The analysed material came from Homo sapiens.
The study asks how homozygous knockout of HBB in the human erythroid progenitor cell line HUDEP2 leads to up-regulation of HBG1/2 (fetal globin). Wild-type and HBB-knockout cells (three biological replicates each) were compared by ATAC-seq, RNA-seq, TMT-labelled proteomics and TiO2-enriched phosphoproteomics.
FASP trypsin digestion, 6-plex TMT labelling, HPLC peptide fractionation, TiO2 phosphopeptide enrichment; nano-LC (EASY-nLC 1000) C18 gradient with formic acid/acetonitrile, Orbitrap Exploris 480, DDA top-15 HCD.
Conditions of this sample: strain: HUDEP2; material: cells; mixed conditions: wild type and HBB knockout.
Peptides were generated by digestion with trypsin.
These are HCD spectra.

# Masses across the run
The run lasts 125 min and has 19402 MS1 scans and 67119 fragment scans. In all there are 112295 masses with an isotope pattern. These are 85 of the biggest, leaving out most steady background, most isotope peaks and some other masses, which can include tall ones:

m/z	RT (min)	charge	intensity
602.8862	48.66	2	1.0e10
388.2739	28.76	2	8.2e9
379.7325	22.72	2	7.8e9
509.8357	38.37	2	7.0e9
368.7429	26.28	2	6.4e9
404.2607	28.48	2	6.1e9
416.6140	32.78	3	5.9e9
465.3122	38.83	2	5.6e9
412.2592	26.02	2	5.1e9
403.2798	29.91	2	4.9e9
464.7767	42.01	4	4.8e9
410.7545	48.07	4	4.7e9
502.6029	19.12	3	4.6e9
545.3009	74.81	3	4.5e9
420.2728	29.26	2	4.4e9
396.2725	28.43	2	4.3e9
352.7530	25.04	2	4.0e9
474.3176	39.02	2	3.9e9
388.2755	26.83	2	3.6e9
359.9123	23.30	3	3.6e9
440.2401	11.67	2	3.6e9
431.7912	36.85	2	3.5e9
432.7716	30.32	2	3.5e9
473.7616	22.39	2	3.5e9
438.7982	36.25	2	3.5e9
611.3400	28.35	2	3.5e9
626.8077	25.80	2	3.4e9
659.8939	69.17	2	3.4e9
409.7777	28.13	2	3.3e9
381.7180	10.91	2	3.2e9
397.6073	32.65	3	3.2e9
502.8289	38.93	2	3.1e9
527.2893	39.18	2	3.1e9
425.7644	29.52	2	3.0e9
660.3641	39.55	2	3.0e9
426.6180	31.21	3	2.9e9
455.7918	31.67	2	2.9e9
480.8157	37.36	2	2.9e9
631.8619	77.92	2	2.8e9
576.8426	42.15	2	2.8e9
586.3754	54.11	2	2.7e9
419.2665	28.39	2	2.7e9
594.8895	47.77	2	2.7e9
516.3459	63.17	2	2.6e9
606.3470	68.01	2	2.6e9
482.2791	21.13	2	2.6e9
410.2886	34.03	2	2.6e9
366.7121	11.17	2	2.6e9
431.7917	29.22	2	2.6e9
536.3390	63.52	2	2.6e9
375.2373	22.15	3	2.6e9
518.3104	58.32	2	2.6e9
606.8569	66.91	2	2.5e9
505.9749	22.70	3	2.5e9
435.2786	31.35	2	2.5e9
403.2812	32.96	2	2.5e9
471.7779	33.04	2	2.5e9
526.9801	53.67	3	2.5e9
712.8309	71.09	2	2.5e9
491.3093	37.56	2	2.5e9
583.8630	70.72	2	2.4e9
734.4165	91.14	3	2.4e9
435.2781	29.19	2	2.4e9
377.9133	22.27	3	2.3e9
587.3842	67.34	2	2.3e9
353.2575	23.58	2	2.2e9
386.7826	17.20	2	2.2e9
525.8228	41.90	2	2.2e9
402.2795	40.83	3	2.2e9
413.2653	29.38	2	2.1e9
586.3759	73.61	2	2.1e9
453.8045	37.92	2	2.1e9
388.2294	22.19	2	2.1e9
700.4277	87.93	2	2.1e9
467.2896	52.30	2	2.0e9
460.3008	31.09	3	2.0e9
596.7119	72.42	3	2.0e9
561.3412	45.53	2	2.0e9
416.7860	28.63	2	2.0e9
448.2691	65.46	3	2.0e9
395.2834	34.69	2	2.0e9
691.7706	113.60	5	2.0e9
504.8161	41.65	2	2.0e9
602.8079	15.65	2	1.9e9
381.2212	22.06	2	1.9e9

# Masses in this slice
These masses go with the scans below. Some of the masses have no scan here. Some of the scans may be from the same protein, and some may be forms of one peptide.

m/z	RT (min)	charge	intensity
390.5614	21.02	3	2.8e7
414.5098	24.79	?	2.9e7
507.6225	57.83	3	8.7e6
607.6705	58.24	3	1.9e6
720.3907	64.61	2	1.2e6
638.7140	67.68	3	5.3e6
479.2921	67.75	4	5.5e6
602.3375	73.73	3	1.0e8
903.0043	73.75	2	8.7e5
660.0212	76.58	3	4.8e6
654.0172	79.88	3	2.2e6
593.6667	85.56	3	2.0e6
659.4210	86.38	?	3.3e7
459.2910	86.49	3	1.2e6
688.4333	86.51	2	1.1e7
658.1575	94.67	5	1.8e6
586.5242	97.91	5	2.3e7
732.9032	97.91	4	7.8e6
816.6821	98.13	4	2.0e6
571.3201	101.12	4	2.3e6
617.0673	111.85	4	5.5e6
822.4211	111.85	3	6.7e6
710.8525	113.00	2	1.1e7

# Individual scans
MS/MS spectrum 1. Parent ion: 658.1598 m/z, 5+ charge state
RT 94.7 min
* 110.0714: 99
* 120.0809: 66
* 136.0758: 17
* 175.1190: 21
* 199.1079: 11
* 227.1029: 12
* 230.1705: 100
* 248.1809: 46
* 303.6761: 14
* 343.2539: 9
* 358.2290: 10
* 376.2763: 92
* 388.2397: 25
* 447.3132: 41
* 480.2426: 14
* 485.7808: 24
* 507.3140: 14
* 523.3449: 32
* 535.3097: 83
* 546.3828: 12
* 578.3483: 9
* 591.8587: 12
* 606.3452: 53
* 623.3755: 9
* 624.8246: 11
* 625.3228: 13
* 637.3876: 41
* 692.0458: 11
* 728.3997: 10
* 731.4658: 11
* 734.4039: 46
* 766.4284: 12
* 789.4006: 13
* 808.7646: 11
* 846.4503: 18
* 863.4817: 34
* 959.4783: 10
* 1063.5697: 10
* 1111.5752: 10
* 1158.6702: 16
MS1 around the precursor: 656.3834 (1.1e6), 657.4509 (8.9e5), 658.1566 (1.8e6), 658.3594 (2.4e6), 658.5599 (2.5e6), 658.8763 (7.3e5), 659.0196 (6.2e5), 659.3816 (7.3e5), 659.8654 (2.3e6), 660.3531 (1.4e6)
First choice: [+229.1629]-GTFAQLSELHC[+71.0371]DK[+229.1629]LHVDPENFK[+229.1629] (high)
Fragment ions: {"imm(H)": 110.07, "imm(F)": 120.08, "PE-CO internal": 199.11, "PE internal": 227.10, "intact tag": 230.17, "y1": 376.28, "b2": 388.24, "a3": 507.31, "y2": 523.34, "b3": 535.31, "a4": 578.35, "b4": 606.35, "y3": 637.39, "b5": 734.40, "y4": 766.43, "b17^3+": 808.76, "y5-NH3": 846.45, "y5": 863.48, "b8": 1063.57}

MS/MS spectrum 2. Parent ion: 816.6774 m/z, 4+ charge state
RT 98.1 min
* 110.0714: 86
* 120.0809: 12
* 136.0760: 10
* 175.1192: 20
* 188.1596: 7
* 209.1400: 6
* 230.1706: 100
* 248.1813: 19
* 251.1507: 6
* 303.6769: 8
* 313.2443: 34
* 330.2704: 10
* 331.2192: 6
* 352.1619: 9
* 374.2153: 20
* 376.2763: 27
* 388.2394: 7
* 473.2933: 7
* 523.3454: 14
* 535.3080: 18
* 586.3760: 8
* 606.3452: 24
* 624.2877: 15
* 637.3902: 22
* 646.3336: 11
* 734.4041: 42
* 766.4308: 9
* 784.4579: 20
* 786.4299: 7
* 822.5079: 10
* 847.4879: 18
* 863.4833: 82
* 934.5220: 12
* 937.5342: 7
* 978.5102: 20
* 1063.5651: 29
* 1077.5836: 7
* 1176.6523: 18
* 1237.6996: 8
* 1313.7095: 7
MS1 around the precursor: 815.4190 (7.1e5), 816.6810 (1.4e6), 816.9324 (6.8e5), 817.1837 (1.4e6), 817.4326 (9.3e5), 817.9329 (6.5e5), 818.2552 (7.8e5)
First choice: [+229.1629]-GTFAQLSELHC[+47.9847]DK[+229.1629]LHVDPENFK[+229.1629] (very low)
Fragment ions: {"imm(H)": 110.07, "imm(F)": 120.08, "intact tag": 230.17, "LH internal": 251.15, "HVD internal": 352.16, "y1": 376.28, "b2": 388.24, "DK[+229.1629] internal": 473.29, "y2": 523.35, "b3": 535.31, "DK[+229.1629]L internal": 586.38, "b4": 606.35, "C[+47.9847]DK[+229.1629] internal": 624.29, "y3": 637.39, "b13^3+": 646.33, "b5": 734.40, "y4": 766.43, "b6": 847.49, "y5": 863.48, "b7": 934.52, "y6": 978.51, "b8": 1063.57, "y7": 1077.58, "b9": 1176.65, "b10": 1313.71}

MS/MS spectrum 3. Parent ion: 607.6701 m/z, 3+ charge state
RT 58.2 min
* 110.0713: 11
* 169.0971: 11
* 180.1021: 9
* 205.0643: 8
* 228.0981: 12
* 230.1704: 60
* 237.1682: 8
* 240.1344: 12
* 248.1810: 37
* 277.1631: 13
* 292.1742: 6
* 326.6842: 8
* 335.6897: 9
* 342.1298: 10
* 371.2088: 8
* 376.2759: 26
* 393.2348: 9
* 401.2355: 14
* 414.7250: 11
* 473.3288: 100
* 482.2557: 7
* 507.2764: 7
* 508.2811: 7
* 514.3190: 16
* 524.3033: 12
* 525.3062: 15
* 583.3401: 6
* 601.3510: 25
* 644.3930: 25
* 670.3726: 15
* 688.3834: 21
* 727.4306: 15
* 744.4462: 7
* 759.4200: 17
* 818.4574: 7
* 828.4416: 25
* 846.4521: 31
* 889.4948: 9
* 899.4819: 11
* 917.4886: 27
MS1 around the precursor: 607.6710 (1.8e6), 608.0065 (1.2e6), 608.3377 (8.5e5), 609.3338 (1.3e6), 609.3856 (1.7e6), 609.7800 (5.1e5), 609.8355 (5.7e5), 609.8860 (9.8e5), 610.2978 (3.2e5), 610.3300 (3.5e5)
First choice: [+229.1629]-GNLSSASAIM[+15.9949]GNPK[+229.1629] (very high)
Fragment ions: {"M[+15.9949]G internal": 205.06, "intact tag": 230.17, "y2^2+": 237.17, "y1": 376.28, "b2": 401.24, "y2": 473.33, "b3": 514.32, "b4-H2O": 583.34, "b4": 601.35, "y4": 644.39, "b5-H2O": 670.37, "b5": 688.38, "y5-CH4SO": 727.43, "b6": 759.42, "a7": 818.46, "b7-H2O": 828.44, "b7": 846.45, "a8": 889.49, "b8-H2O": 899.48, "b8": 917.49}

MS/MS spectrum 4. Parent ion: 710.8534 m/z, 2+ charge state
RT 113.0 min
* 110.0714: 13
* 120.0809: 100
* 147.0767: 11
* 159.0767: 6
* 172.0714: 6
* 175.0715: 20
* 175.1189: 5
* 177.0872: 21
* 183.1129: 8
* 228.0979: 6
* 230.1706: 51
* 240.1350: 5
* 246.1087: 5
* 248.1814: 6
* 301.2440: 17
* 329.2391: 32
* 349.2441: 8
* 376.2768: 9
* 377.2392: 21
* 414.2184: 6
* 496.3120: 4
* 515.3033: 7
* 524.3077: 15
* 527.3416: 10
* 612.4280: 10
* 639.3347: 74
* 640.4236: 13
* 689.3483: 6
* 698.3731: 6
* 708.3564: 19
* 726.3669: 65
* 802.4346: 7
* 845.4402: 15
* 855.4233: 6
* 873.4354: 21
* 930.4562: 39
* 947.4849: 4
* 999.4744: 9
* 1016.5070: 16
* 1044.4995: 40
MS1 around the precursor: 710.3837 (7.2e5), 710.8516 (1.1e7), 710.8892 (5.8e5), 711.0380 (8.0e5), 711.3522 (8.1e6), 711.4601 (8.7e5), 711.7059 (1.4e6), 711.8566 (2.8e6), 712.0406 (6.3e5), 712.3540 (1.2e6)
First choice: [+229.1629]-FFDSFGNLSSA (very high)
Fragment ions: {"imm(F)": 120.08, "SS-CO internal": 147.08, "y2-H2O": 159.08, "GN internal": 172.07, "SS internal": 175.07, "y2": 177.09, "intact tag": 230.17, "y3-H2O": 246.11, "a1": 349.24, "b1": 377.24, "a2": 496.31, "b2": 524.31, "b3": 639.33, "a4": 698.37, "b4-H2O": 708.36, "b4": 726.37, "a5": 845.44, "b5-H2O": 855.42, "b5": 873.44, "b6": 930.46, "a7": 1016.51, "b7": 1044.50}

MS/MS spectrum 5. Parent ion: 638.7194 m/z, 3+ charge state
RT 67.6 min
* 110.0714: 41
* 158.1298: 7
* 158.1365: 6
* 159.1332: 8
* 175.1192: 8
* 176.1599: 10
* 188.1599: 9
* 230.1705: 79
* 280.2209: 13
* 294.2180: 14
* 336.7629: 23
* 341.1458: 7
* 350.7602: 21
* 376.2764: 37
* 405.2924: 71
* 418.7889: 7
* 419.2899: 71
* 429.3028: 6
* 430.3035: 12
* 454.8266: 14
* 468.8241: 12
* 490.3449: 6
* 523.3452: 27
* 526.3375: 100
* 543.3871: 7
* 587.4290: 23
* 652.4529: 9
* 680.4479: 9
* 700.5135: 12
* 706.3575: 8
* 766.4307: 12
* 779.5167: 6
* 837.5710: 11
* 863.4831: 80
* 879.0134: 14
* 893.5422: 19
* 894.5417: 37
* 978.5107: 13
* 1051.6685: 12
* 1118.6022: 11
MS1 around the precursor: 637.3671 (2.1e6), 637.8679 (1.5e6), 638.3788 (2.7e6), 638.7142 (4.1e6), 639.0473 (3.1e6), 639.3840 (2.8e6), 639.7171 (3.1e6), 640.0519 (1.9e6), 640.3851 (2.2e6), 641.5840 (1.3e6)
Against scan 1, this peptide measures about 1372.63 Da lighter. The peaks in common include scan 1's y1, y2, y4 and y5.
First choice: [+229.1629]-K[+229.1629]LHVDPENFK[+229.1629] (very high)
Fragment ions: {"imm(H)": 110.07, "intact tag": 230.17, "b1^2+": 294.22, "PEN internal": 341.15, "b2^2+": 350.76, "y1": 376.28, "b3^2+": 419.29, "b4^2+": 468.82, "y2": 523.35, "b5^2+": 526.34, "b1": 587.43, "b2": 700.51, "y4": 766.43, "b3": 837.57, "y5": 863.48, "y6": 978.51, "b5": 1051.67}

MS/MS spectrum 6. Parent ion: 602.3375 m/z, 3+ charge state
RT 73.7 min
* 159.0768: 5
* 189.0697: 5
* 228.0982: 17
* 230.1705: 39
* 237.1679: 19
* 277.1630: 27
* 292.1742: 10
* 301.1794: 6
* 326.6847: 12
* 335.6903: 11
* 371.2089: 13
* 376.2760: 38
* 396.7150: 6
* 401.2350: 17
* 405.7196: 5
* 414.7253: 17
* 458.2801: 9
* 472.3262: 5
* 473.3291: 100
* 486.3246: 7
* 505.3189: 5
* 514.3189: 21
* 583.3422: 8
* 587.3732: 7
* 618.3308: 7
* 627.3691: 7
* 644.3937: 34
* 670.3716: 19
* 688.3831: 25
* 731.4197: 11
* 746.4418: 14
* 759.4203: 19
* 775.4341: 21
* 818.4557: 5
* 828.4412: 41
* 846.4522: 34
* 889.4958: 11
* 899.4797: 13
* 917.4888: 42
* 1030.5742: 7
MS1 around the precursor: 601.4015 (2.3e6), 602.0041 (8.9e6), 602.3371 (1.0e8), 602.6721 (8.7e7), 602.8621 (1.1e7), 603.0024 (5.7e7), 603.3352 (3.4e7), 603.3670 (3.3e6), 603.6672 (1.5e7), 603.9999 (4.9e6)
Relative to scan 3, this peptide measures about 16.00 Da lighter. The peaks in common include scan 3's b5, b6, b7, b8, y1, y2, y2^2+ and y4.
First choice: [+229.1629]-GNLSSASAIMGNPK[+229.1629] (very high)
Fragment ions: {"SA internal": 159.08, "MG internal": 189.07, "intact tag": 230.17, "y2^2+": 237.17, "y1": 376.28, "b2": 401.24, "y2": 473.33, "a3": 486.32, "b3": 514.32, "b4-H2O": 583.34, "y3": 587.37, "y4-NH3": 627.37, "y4": 644.39, "b5-H2O": 670.37, "b5": 688.38, "b6": 759.42, "y5": 775.43, "a7": 818.46, "b7-H2O": 828.44, "b7": 846.45, "a8": 889.50, "b8-H2O": 899.48, "b8": 917.49, "b9": 1030.57}

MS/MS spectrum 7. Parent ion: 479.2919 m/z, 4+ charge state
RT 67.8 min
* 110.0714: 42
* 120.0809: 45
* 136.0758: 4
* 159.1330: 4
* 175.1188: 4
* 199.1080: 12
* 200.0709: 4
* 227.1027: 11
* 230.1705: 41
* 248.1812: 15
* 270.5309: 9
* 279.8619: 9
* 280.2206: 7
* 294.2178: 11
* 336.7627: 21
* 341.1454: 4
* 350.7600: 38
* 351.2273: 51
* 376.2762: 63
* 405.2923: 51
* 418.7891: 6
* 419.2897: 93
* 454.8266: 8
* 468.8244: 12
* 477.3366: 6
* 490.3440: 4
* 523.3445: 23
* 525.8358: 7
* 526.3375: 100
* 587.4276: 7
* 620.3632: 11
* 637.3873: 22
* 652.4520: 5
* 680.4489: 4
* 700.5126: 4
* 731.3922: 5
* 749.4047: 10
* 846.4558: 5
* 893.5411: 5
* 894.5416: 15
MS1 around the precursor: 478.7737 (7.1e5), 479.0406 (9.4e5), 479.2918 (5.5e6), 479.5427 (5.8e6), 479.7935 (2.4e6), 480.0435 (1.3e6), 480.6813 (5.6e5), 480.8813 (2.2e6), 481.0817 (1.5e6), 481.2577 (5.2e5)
Same neutral mass as scan 5, at another charge and at about the same time. Recurring here: that scan's b1^2+, b2, b2^2+, b3^2+, b4^2+, b5^2+, y1 and y2.
First choice: [+229.1629]-K[+229.1629]LHVDPENFK[+229.1629] (very high)
Fragment ions: {"imm(H)": 110.07, "imm(F)": 120.08, "PE-CO internal": 199.11, "PE internal": 227.10, "intact tag": 230.17, "b3^3+": 279.86, "b1^2+": 294.22, "PEN internal": 341.15, "b2^2+": 350.76, "b5^3+": 351.23, "y1": 376.28, "b3^2+": 419.29, "b4^2+": 468.82, "y2": 523.34, "b5^2+": 526.34, "b1": 587.43, "y3-NH3": 620.36, "y3": 637.39, "b2": 700.51, "y4-NH3": 749.40, "y5-NH3": 846.46}

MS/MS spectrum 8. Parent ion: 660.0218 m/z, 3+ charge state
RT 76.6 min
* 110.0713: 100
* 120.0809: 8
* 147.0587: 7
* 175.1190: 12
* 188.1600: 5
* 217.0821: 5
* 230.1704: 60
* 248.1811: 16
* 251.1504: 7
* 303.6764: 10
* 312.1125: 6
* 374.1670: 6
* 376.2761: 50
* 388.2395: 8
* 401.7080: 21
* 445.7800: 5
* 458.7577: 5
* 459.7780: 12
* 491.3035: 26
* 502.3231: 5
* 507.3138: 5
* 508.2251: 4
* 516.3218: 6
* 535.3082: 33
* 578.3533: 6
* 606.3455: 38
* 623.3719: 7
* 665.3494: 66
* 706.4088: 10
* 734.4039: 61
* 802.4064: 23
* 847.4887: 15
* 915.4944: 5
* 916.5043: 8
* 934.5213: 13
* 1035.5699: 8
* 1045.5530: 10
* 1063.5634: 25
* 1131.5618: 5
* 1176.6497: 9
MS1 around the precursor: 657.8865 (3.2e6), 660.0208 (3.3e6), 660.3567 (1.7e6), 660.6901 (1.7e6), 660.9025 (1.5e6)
Relative to scan 1, this peptide measures about 1308.72 Da lighter. The peaks in common include that scan's b2, b3, b4, b5, b8 and y1.
First choice: [+229.1629]-GTFAQLSELHC[+71.0371]DK[+229.1629] (high)
Fragment ions: {"imm(H)": 110.07, "imm(F)": 120.08, "SE internal": 217.08, "intact tag": 230.17, "LH internal": 251.15, "HC[+71.0371] internal": 312.11, "y1": 376.28, "b2": 388.24, "y4^2+": 401.71, "y2": 491.30, "a3": 507.31, "b3": 535.31, "a4": 578.35, "b4": 606.35, "y3": 665.35, "a5": 706.41, "b5": 734.40, "y4": 802.41, "b6": 847.49, "y5": 915.49, "b7-H2O": 916.50, "b7": 934.52, "a8": 1035.57, "b8-H2O": 1045.55, "b8": 1063.56, "y7": 1131.56, "b9": 1176.65}

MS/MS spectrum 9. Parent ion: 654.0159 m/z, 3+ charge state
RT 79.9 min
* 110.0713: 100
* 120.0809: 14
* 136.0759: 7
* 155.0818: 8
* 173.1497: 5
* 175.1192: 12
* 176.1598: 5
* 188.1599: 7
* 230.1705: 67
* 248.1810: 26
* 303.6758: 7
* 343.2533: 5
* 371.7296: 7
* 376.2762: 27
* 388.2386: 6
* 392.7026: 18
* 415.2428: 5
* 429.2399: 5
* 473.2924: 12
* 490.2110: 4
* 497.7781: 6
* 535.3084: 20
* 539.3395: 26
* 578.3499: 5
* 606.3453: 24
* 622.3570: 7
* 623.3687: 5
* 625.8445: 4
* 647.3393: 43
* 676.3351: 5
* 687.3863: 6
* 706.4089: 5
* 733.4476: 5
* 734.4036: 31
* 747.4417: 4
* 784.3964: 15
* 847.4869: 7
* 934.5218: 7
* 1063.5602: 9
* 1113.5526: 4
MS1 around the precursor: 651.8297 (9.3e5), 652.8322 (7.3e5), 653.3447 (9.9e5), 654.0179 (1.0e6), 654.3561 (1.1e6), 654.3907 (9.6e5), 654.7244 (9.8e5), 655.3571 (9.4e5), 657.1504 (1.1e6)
First choice: [+229.1629]-GTFAQLSELHC[+71.0371]D[-18.0106]K[+229.1629] (low)
Fragment ions: {"imm(H)": 110.07, "imm(F)": 120.08, "intact tag": 230.17, "y1": 376.28, "b2": 388.24, "y4^2+": 392.70, "y2": 473.29, "b3": 535.31, "a4": 578.35, "b4": 606.35, "y3": 647.34, "a5": 706.41, "b5": 734.40, "y4": 784.40, "b6": 847.49, "b7": 934.52, "b8": 1063.56, "y7": 1113.55}

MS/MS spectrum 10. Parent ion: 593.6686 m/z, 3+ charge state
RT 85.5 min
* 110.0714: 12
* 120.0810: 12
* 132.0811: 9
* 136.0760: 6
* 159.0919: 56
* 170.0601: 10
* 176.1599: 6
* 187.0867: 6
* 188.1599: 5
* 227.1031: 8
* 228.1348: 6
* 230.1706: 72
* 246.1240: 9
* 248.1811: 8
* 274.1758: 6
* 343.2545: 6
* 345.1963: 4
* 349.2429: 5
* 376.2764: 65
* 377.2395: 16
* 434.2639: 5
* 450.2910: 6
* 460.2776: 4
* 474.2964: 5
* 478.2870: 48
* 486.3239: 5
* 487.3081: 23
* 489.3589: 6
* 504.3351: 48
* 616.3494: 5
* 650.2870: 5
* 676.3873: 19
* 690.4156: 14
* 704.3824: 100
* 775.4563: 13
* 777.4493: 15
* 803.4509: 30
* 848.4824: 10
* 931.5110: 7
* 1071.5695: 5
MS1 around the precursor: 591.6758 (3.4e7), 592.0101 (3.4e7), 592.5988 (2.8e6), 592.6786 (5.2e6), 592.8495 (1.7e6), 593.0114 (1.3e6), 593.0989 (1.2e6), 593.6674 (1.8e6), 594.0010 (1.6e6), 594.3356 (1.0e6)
First choice: [+229.1629]-FTPEVQASWQK[+229.1629] (very high)
Fragment ions: {"imm(F)": 120.08, "imm(W)": 159.09, "PE internal": 227.10, "VQ internal": 228.13, "intact tag": 230.17, "a1": 349.24, "y1": 376.28, "b1": 377.24, "a2": 450.29, "b2-H2O": 460.28, "b2": 478.29, "y2-H2O": 486.32, "y2-NH3": 487.31, "y2": 504.34, "a4": 676.39, "y3": 690.42, "b4": 704.38, "a5": 775.46, "y4": 777.45, "b5": 803.45, "y5": 848.48, "b6": 931.51, "b8-H2O": 1071.57}

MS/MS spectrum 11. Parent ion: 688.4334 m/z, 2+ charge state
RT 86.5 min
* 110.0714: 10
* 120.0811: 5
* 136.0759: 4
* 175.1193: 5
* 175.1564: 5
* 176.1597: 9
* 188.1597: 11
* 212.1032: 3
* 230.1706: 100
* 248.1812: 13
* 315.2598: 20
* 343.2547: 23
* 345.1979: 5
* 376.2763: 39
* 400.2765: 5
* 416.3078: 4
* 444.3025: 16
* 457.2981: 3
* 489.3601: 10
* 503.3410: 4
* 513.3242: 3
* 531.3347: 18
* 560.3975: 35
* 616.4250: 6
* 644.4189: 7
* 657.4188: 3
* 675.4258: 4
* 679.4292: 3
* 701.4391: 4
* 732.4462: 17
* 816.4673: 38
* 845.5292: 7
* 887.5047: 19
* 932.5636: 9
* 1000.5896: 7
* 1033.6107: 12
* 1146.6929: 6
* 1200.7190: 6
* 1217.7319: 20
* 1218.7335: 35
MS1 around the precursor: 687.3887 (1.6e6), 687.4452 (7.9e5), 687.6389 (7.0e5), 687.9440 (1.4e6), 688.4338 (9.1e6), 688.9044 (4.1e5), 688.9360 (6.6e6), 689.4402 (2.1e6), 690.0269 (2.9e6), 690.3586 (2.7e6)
First choice: [+229.1629]-LTSLGDAIK[+229.1629] (very high)
Fragment ions: {"intact tag": 230.17, "a1": 315.26, "b1": 343.25, "y1": 376.28, "a2": 416.31, "b2": 444.30, "y2": 489.36, "a3": 503.34, "b3-H2O": 513.32, "b3": 531.33, "y3": 560.40, "a4": 616.43, "b4": 644.42, "y4-H2O": 657.42, "y4": 675.43, "precursor-H2O^2+": 679.43, "b5": 701.44, "y5": 732.45, "b6": 816.47, "y6": 845.53, "b7": 887.50, "y7": 932.56, "b8": 1000.59, "y8": 1033.61}

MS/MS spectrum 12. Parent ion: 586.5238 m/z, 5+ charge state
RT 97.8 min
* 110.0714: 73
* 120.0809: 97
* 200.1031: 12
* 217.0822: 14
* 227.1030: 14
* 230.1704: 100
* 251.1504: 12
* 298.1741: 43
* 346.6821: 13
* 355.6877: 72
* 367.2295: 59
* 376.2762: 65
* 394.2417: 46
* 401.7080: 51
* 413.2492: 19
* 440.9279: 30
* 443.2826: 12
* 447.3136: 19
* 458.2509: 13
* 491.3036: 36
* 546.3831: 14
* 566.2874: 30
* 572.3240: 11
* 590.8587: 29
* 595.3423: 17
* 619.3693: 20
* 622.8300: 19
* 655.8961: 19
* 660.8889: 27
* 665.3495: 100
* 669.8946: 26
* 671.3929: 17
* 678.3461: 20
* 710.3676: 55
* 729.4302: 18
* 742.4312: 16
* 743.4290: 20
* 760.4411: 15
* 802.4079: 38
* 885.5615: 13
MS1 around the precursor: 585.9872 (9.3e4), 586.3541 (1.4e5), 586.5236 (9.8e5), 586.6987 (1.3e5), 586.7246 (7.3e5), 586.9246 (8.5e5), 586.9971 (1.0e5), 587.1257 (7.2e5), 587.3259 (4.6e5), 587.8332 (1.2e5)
Against scan 8, the neutral mass is about 950.54 Da heavier. The peaks in common include scan 8's y1, y2, y3, y4 and y4^2+.
First choice: [+229.1629]-HLDDLK[+229.1629]GTFAQLSELHC[+71.0371]DK[+229.1629] (high)
Fragment ions: {"imm(H)": 110.07, "imm(F)": 120.08, "AQ internal": 200.10, "SE internal": 217.08, "intact tag": 230.17, "LH internal": 251.15, "b3^2+": 298.17, "b4-H2O^2+": 346.68, "b4^2+": 355.69, "b1": 367.23, "y1": 376.28, "b6^3+": 394.24, "y4^2+": 401.71, "b7^3+": 413.25, "y5^2+": 458.25, "y2": 491.30, "y7^2+": 566.29, "b6^2+": 590.86, "b3": 595.34, "b7^2+": 619.37, "y8^2+": 622.83, "b8-H2O^2+": 660.89, "y3": 665.35, "b8^2+": 669.89, "y9-NH3^2+": 678.35, "b4": 710.37, "b9^2+": 743.43, "y4": 802.41}

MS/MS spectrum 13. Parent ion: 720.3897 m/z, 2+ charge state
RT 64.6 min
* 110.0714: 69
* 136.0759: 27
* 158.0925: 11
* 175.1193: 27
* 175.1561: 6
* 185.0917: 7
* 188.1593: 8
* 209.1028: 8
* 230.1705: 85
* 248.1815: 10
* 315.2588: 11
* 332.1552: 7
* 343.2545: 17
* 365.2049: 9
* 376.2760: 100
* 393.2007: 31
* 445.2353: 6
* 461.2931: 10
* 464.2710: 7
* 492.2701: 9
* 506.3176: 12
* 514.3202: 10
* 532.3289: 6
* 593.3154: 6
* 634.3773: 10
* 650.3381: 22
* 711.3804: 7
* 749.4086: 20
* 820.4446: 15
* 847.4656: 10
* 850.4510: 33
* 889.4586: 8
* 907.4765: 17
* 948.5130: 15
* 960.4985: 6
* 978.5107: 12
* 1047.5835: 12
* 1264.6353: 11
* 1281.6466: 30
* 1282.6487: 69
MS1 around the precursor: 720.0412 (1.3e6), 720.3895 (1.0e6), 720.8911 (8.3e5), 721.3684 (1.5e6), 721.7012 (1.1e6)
First choice: [+229.1629]-M[+31.9898]VTGVASALSSR (high)
Fragment ions: {"y1-NH3": 158.09, "y1": 175.12, "intact tag": 230.17, "y3-NH3": 332.16, "a1": 365.20, "b1": 393.20, "a2": 464.27, "b2": 492.27, "b3": 593.32, "b4": 650.34, "precursor-H2O^2+": 711.38, "b5": 749.41, "b6": 820.44, "y9": 847.47, "b7-H2O": 889.46, "b7": 907.48, "y10": 948.51, "b8-H2O": 960.50, "b8": 978.51, "y11": 1047.58}

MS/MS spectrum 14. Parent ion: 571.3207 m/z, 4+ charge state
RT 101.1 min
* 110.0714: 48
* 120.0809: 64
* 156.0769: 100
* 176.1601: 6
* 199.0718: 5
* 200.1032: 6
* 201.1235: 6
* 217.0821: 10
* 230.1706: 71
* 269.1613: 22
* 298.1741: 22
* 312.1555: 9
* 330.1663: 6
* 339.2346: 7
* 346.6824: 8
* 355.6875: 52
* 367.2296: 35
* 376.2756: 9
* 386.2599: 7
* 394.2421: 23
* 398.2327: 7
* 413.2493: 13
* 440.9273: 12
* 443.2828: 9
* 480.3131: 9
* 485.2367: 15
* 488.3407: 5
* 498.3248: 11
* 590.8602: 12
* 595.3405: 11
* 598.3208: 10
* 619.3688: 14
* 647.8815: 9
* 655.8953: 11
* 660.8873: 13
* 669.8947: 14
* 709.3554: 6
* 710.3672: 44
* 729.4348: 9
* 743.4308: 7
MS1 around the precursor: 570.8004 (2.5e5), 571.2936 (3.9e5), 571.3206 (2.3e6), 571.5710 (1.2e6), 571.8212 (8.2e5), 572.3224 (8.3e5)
Relative to scan 12, this peptide measures about 646.33 Da lighter. The peaks in common include scan 12's b4, b4^2+, b6^2+, b6^3+, b7^2+, b7^3+, b8^2+ and b9^2+. Shifted by that mass: that scan's y4 to 156.08 (y1 here).
First choice: [+229.1629]-HLDDLK[+229.1629]GTFAQLSELH (very high)
Fragment ions: {"imm(H)": 110.07, "imm(F)": 120.08, "y1": 156.08, "SE-H2O internal": 199.07, "AQ internal": 200.10, "LS internal": 201.12, "SE internal": 217.08, "intact tag": 230.17, "y2": 269.16, "b3^2+": 298.17, "LSE-H2O internal": 312.16, "LSE internal": 330.17, "a1": 339.23, "b4-H2O^2+": 346.68, "b4^2+": 355.69, "b1": 367.23, "b6^3+": 394.24, "b7^3+": 413.25, "b2": 480.31, "y4": 485.24, "b6^2+": 590.86, "b3": 595.34, "y5": 598.32, "b7^2+": 619.37, "b8-H2O^2+": 660.89, "b8^2+": 669.89, "y6-NH3": 709.36, "b4": 710.37, "b9^2+": 743.43}

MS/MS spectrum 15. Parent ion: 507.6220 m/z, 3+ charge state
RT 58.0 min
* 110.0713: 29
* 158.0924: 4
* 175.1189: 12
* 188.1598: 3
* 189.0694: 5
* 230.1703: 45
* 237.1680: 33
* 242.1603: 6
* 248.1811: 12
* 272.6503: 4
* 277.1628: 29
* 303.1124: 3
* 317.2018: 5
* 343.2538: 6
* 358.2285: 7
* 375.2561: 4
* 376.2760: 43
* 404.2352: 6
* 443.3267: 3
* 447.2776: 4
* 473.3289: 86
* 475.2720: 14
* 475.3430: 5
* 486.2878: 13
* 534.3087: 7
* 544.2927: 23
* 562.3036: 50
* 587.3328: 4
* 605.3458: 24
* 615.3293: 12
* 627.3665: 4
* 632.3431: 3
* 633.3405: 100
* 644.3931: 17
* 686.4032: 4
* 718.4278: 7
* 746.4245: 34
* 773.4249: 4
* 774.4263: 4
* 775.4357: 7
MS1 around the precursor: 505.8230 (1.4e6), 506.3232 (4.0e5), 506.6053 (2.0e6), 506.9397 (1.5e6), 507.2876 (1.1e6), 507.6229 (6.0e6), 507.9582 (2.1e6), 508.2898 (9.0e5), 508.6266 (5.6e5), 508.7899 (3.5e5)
Against scan 6, the neutral mass is about 284.15 Da lighter. Recurring here: that scan's y1, y2, y2^2+, y4 and y5. Moved by the same mass: that scan's b5 to 404.24 (b2 here), b6 to 475.27 (b3 here), b7 to 562.30 (b4 here), b8 to 633.34 (b5 here), b9 to 746.42 (b6 here).
First choice: [+229.1629]-SSASAIMGNPK[+229.1629] (very high)
Fragment ions: {"MG internal": 189.07, "intact tag": 230.17, "y2^2+": 237.17, "MGN internal": 303.11, "b1": 317.20, "y1": 376.28, "b2": 404.24, "a3": 447.28, "y2": 473.33, "b3": 475.27, "a4": 534.31, "b4-H2O": 544.29, "b4": 562.30, "a5": 605.35, "b5-H2O": 615.33, "y4-NH3": 627.37, "b5": 633.34, "y4": 644.39, "a6": 718.43, "b6": 746.42, "y5": 775.44}

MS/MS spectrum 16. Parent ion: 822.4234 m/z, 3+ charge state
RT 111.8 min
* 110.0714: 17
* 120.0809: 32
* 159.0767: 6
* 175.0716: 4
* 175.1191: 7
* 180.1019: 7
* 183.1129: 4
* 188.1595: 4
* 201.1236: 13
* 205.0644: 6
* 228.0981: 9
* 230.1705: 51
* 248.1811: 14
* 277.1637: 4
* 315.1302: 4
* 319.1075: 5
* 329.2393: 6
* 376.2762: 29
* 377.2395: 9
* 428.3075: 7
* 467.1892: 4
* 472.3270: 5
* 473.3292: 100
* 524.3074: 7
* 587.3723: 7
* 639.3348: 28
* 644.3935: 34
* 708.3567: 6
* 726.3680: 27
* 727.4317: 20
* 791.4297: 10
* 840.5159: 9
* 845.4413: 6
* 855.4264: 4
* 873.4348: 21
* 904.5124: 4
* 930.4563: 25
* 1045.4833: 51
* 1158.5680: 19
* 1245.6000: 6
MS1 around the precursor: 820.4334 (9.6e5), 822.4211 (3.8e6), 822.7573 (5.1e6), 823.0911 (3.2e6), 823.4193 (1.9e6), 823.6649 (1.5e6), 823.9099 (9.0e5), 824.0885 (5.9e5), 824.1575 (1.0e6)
Compared with scan 3, this peptide measures about 644.26 Da heavier. The peaks in common include scan 3's y1, y2 and y4. Moved by the same mass: scan 3's b2 to 1045.48 (b7 here), b3 to 1158.57 (b8 here), b4 to 1245.60 (b9 here).
First choice: [+229.1629]-FFDSFGN[+0.9840]LSSASAIM[+15.9949]GNPK[+229.1629] (very high)
Fragment ions: {"imm(F)": 120.08, "SA internal": 159.08, "SS internal": 175.07, "LS-H2O internal": 183.11, "LS internal": 201.12, "M[+15.9949]G internal": 205.06, "intact tag": 230.17, "M[+15.9949]GN internal": 319.11, "y1": 376.28, "b1": 377.24, "y2": 473.33, "b2": 524.31, "y3": 587.37, "b3": 639.33, "y4": 644.39, "b4-H2O": 708.36, "b4": 726.37, "y5-CH4SO": 727.43, "y5": 791.43, "y6-CH4SO": 840.52, "a5": 845.44, "b5-H2O": 855.43, "b5": 873.43, "y6": 904.51, "b6": 930.46, "b7": 1045.48, "b8": 1158.57, "b9": 1245.60}

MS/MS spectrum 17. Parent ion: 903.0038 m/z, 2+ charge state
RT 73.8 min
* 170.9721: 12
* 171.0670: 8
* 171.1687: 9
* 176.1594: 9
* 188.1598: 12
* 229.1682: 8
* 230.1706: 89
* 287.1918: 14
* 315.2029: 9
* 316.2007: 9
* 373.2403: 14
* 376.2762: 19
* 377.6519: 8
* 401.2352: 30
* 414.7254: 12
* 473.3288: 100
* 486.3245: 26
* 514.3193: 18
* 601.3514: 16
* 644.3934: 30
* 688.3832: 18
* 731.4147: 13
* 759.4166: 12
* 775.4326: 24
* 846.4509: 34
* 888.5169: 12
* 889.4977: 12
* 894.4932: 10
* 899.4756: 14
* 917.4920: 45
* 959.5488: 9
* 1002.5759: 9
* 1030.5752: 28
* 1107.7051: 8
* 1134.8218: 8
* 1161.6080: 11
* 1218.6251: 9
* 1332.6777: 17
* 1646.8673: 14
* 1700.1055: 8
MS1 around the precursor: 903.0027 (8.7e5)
The same neutral mass as scan 6, in a different charge state and at about the same time. Shared peaks include scan 6's b6, b7, b8, b9, y1, y2, y4 and y5.
First choice: [+229.1629]-GNLSSASAIMGNPK[+229.1629] (very high)
Fragment ions: {"intact tag": 230.17, "b1": 287.19, "a2": 373.24, "y1": 376.28, "b2": 401.24, "y2": 473.33, "a3": 486.32, "b3": 514.32, "b4": 601.35, "y4": 644.39, "b5": 688.38, "b6": 759.42, "y5": 775.43, "b7": 846.45, "y6": 888.52, "a8": 889.50, "precursor-NH3^2+": 894.49, "b8-H2O": 899.48, "b8": 917.49, "y7": 959.55, "a9": 1002.58, "b9": 1030.58, "b10": 1161.61, "b11": 1218.63, "b12": 1332.68}

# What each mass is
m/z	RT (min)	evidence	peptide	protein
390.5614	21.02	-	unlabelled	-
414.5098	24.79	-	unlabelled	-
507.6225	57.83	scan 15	[+229.1629]-SSASAIMGNPK[+229.1629]	HBG2 (or a close relative)
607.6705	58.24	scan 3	[+229.1629]-GNLSSASAIM[+15.9949]GNPK[+229.1629]	HBG2 (or a close relative)
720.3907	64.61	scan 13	[+229.1629]-M[+31.9898]VTGVASALSSR	HBG2 (or a close relative)
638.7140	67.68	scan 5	[+229.1629]-K[+229.1629]LHVDPENFK[+229.1629]	HBG2 (or a close relative)
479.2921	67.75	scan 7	[+229.1629]-K[+229.1629]LHVDPENFK[+229.1629]	HBG2 (or a close relative)
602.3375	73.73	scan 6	[+229.1629]-GNLSSASAIMGNPK[+229.1629]	HBG2 (or a close relative)
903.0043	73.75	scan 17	[+229.1629]-GNLSSASAIMGNPK[+229.1629]	HBG2 (or a close relative)
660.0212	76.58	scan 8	[+229.1629]-GTFAQLSELHC[+71.0371]DK[+229.1629]	HBG2 (or a close relative)
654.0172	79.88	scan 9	[+229.1629]-GTFAQLSELHC[+71.0371]D[-18.0106]K[+229.1629] (only a guess)	HBG2 (or a close relative), if the peptide is right
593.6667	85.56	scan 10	[+229.1629]-FTPEVQASWQK[+229.1629]	HBG2 (or a close relative)
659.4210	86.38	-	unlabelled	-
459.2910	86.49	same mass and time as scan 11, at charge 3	[+229.1629]-LTSLGDAIK[+229.1629]	HBG2 (or a close relative)
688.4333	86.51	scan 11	[+229.1629]-LTSLGDAIK[+229.1629]	HBG2 (or a close relative)
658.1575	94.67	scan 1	[+229.1629]-GTFAQLSELHC[+71.0371]DK[+229.1629]LHVDPENFK[+229.1629]	HBG2 (or a close relative)
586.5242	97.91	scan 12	[+229.1629]-HLDDLK[+229.1629]GTFAQLSELHC[+71.0371]DK[+229.1629]	HBG2 (or a close relative)
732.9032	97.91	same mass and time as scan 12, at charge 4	[+229.1629]-HLDDLK[+229.1629]GTFAQLSELHC[+71.0371]DK[+229.1629]	HBG2 (or a close relative)
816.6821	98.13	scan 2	[+229.1629]-GTFAQLSELHC[+47.9847]DK[+229.1629]LHVDPENFK[+229.1629] (only a guess)	HBG2 (or a close relative), if the peptide is right
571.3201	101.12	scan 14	[+229.1629]-HLDDLK[+229.1629]GTFAQLSELH	HBG2 (or a close relative)
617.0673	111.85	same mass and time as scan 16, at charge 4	[+229.1629]-FFDSFGN[+0.9840]LSSASAIM[+15.9949]GNPK[+229.1629]	HBG2 (or a close relative)
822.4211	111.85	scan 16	[+229.1629]-FFDSFGN[+0.9840]LSSASAIM[+15.9949]GNPK[+229.1629]	HBG2 (or a close relative)
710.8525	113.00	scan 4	[+229.1629]-FFDSFGNLSSA	HBG2 (or a close relative)

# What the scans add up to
- Scans 1, 3, 4, 5, 6, 7, 8, 10, 11, 12, 13, 14, 15, 16 and 17: 12 peptides of Hemoglobin subunit gamma-2 (HBG2, P69892). These scans cover residues 42-60, 69-105 and 123-145 of its 147 residues. 10 of the peptides could also come from a close relative. Scans 2 and 9 may belong here too.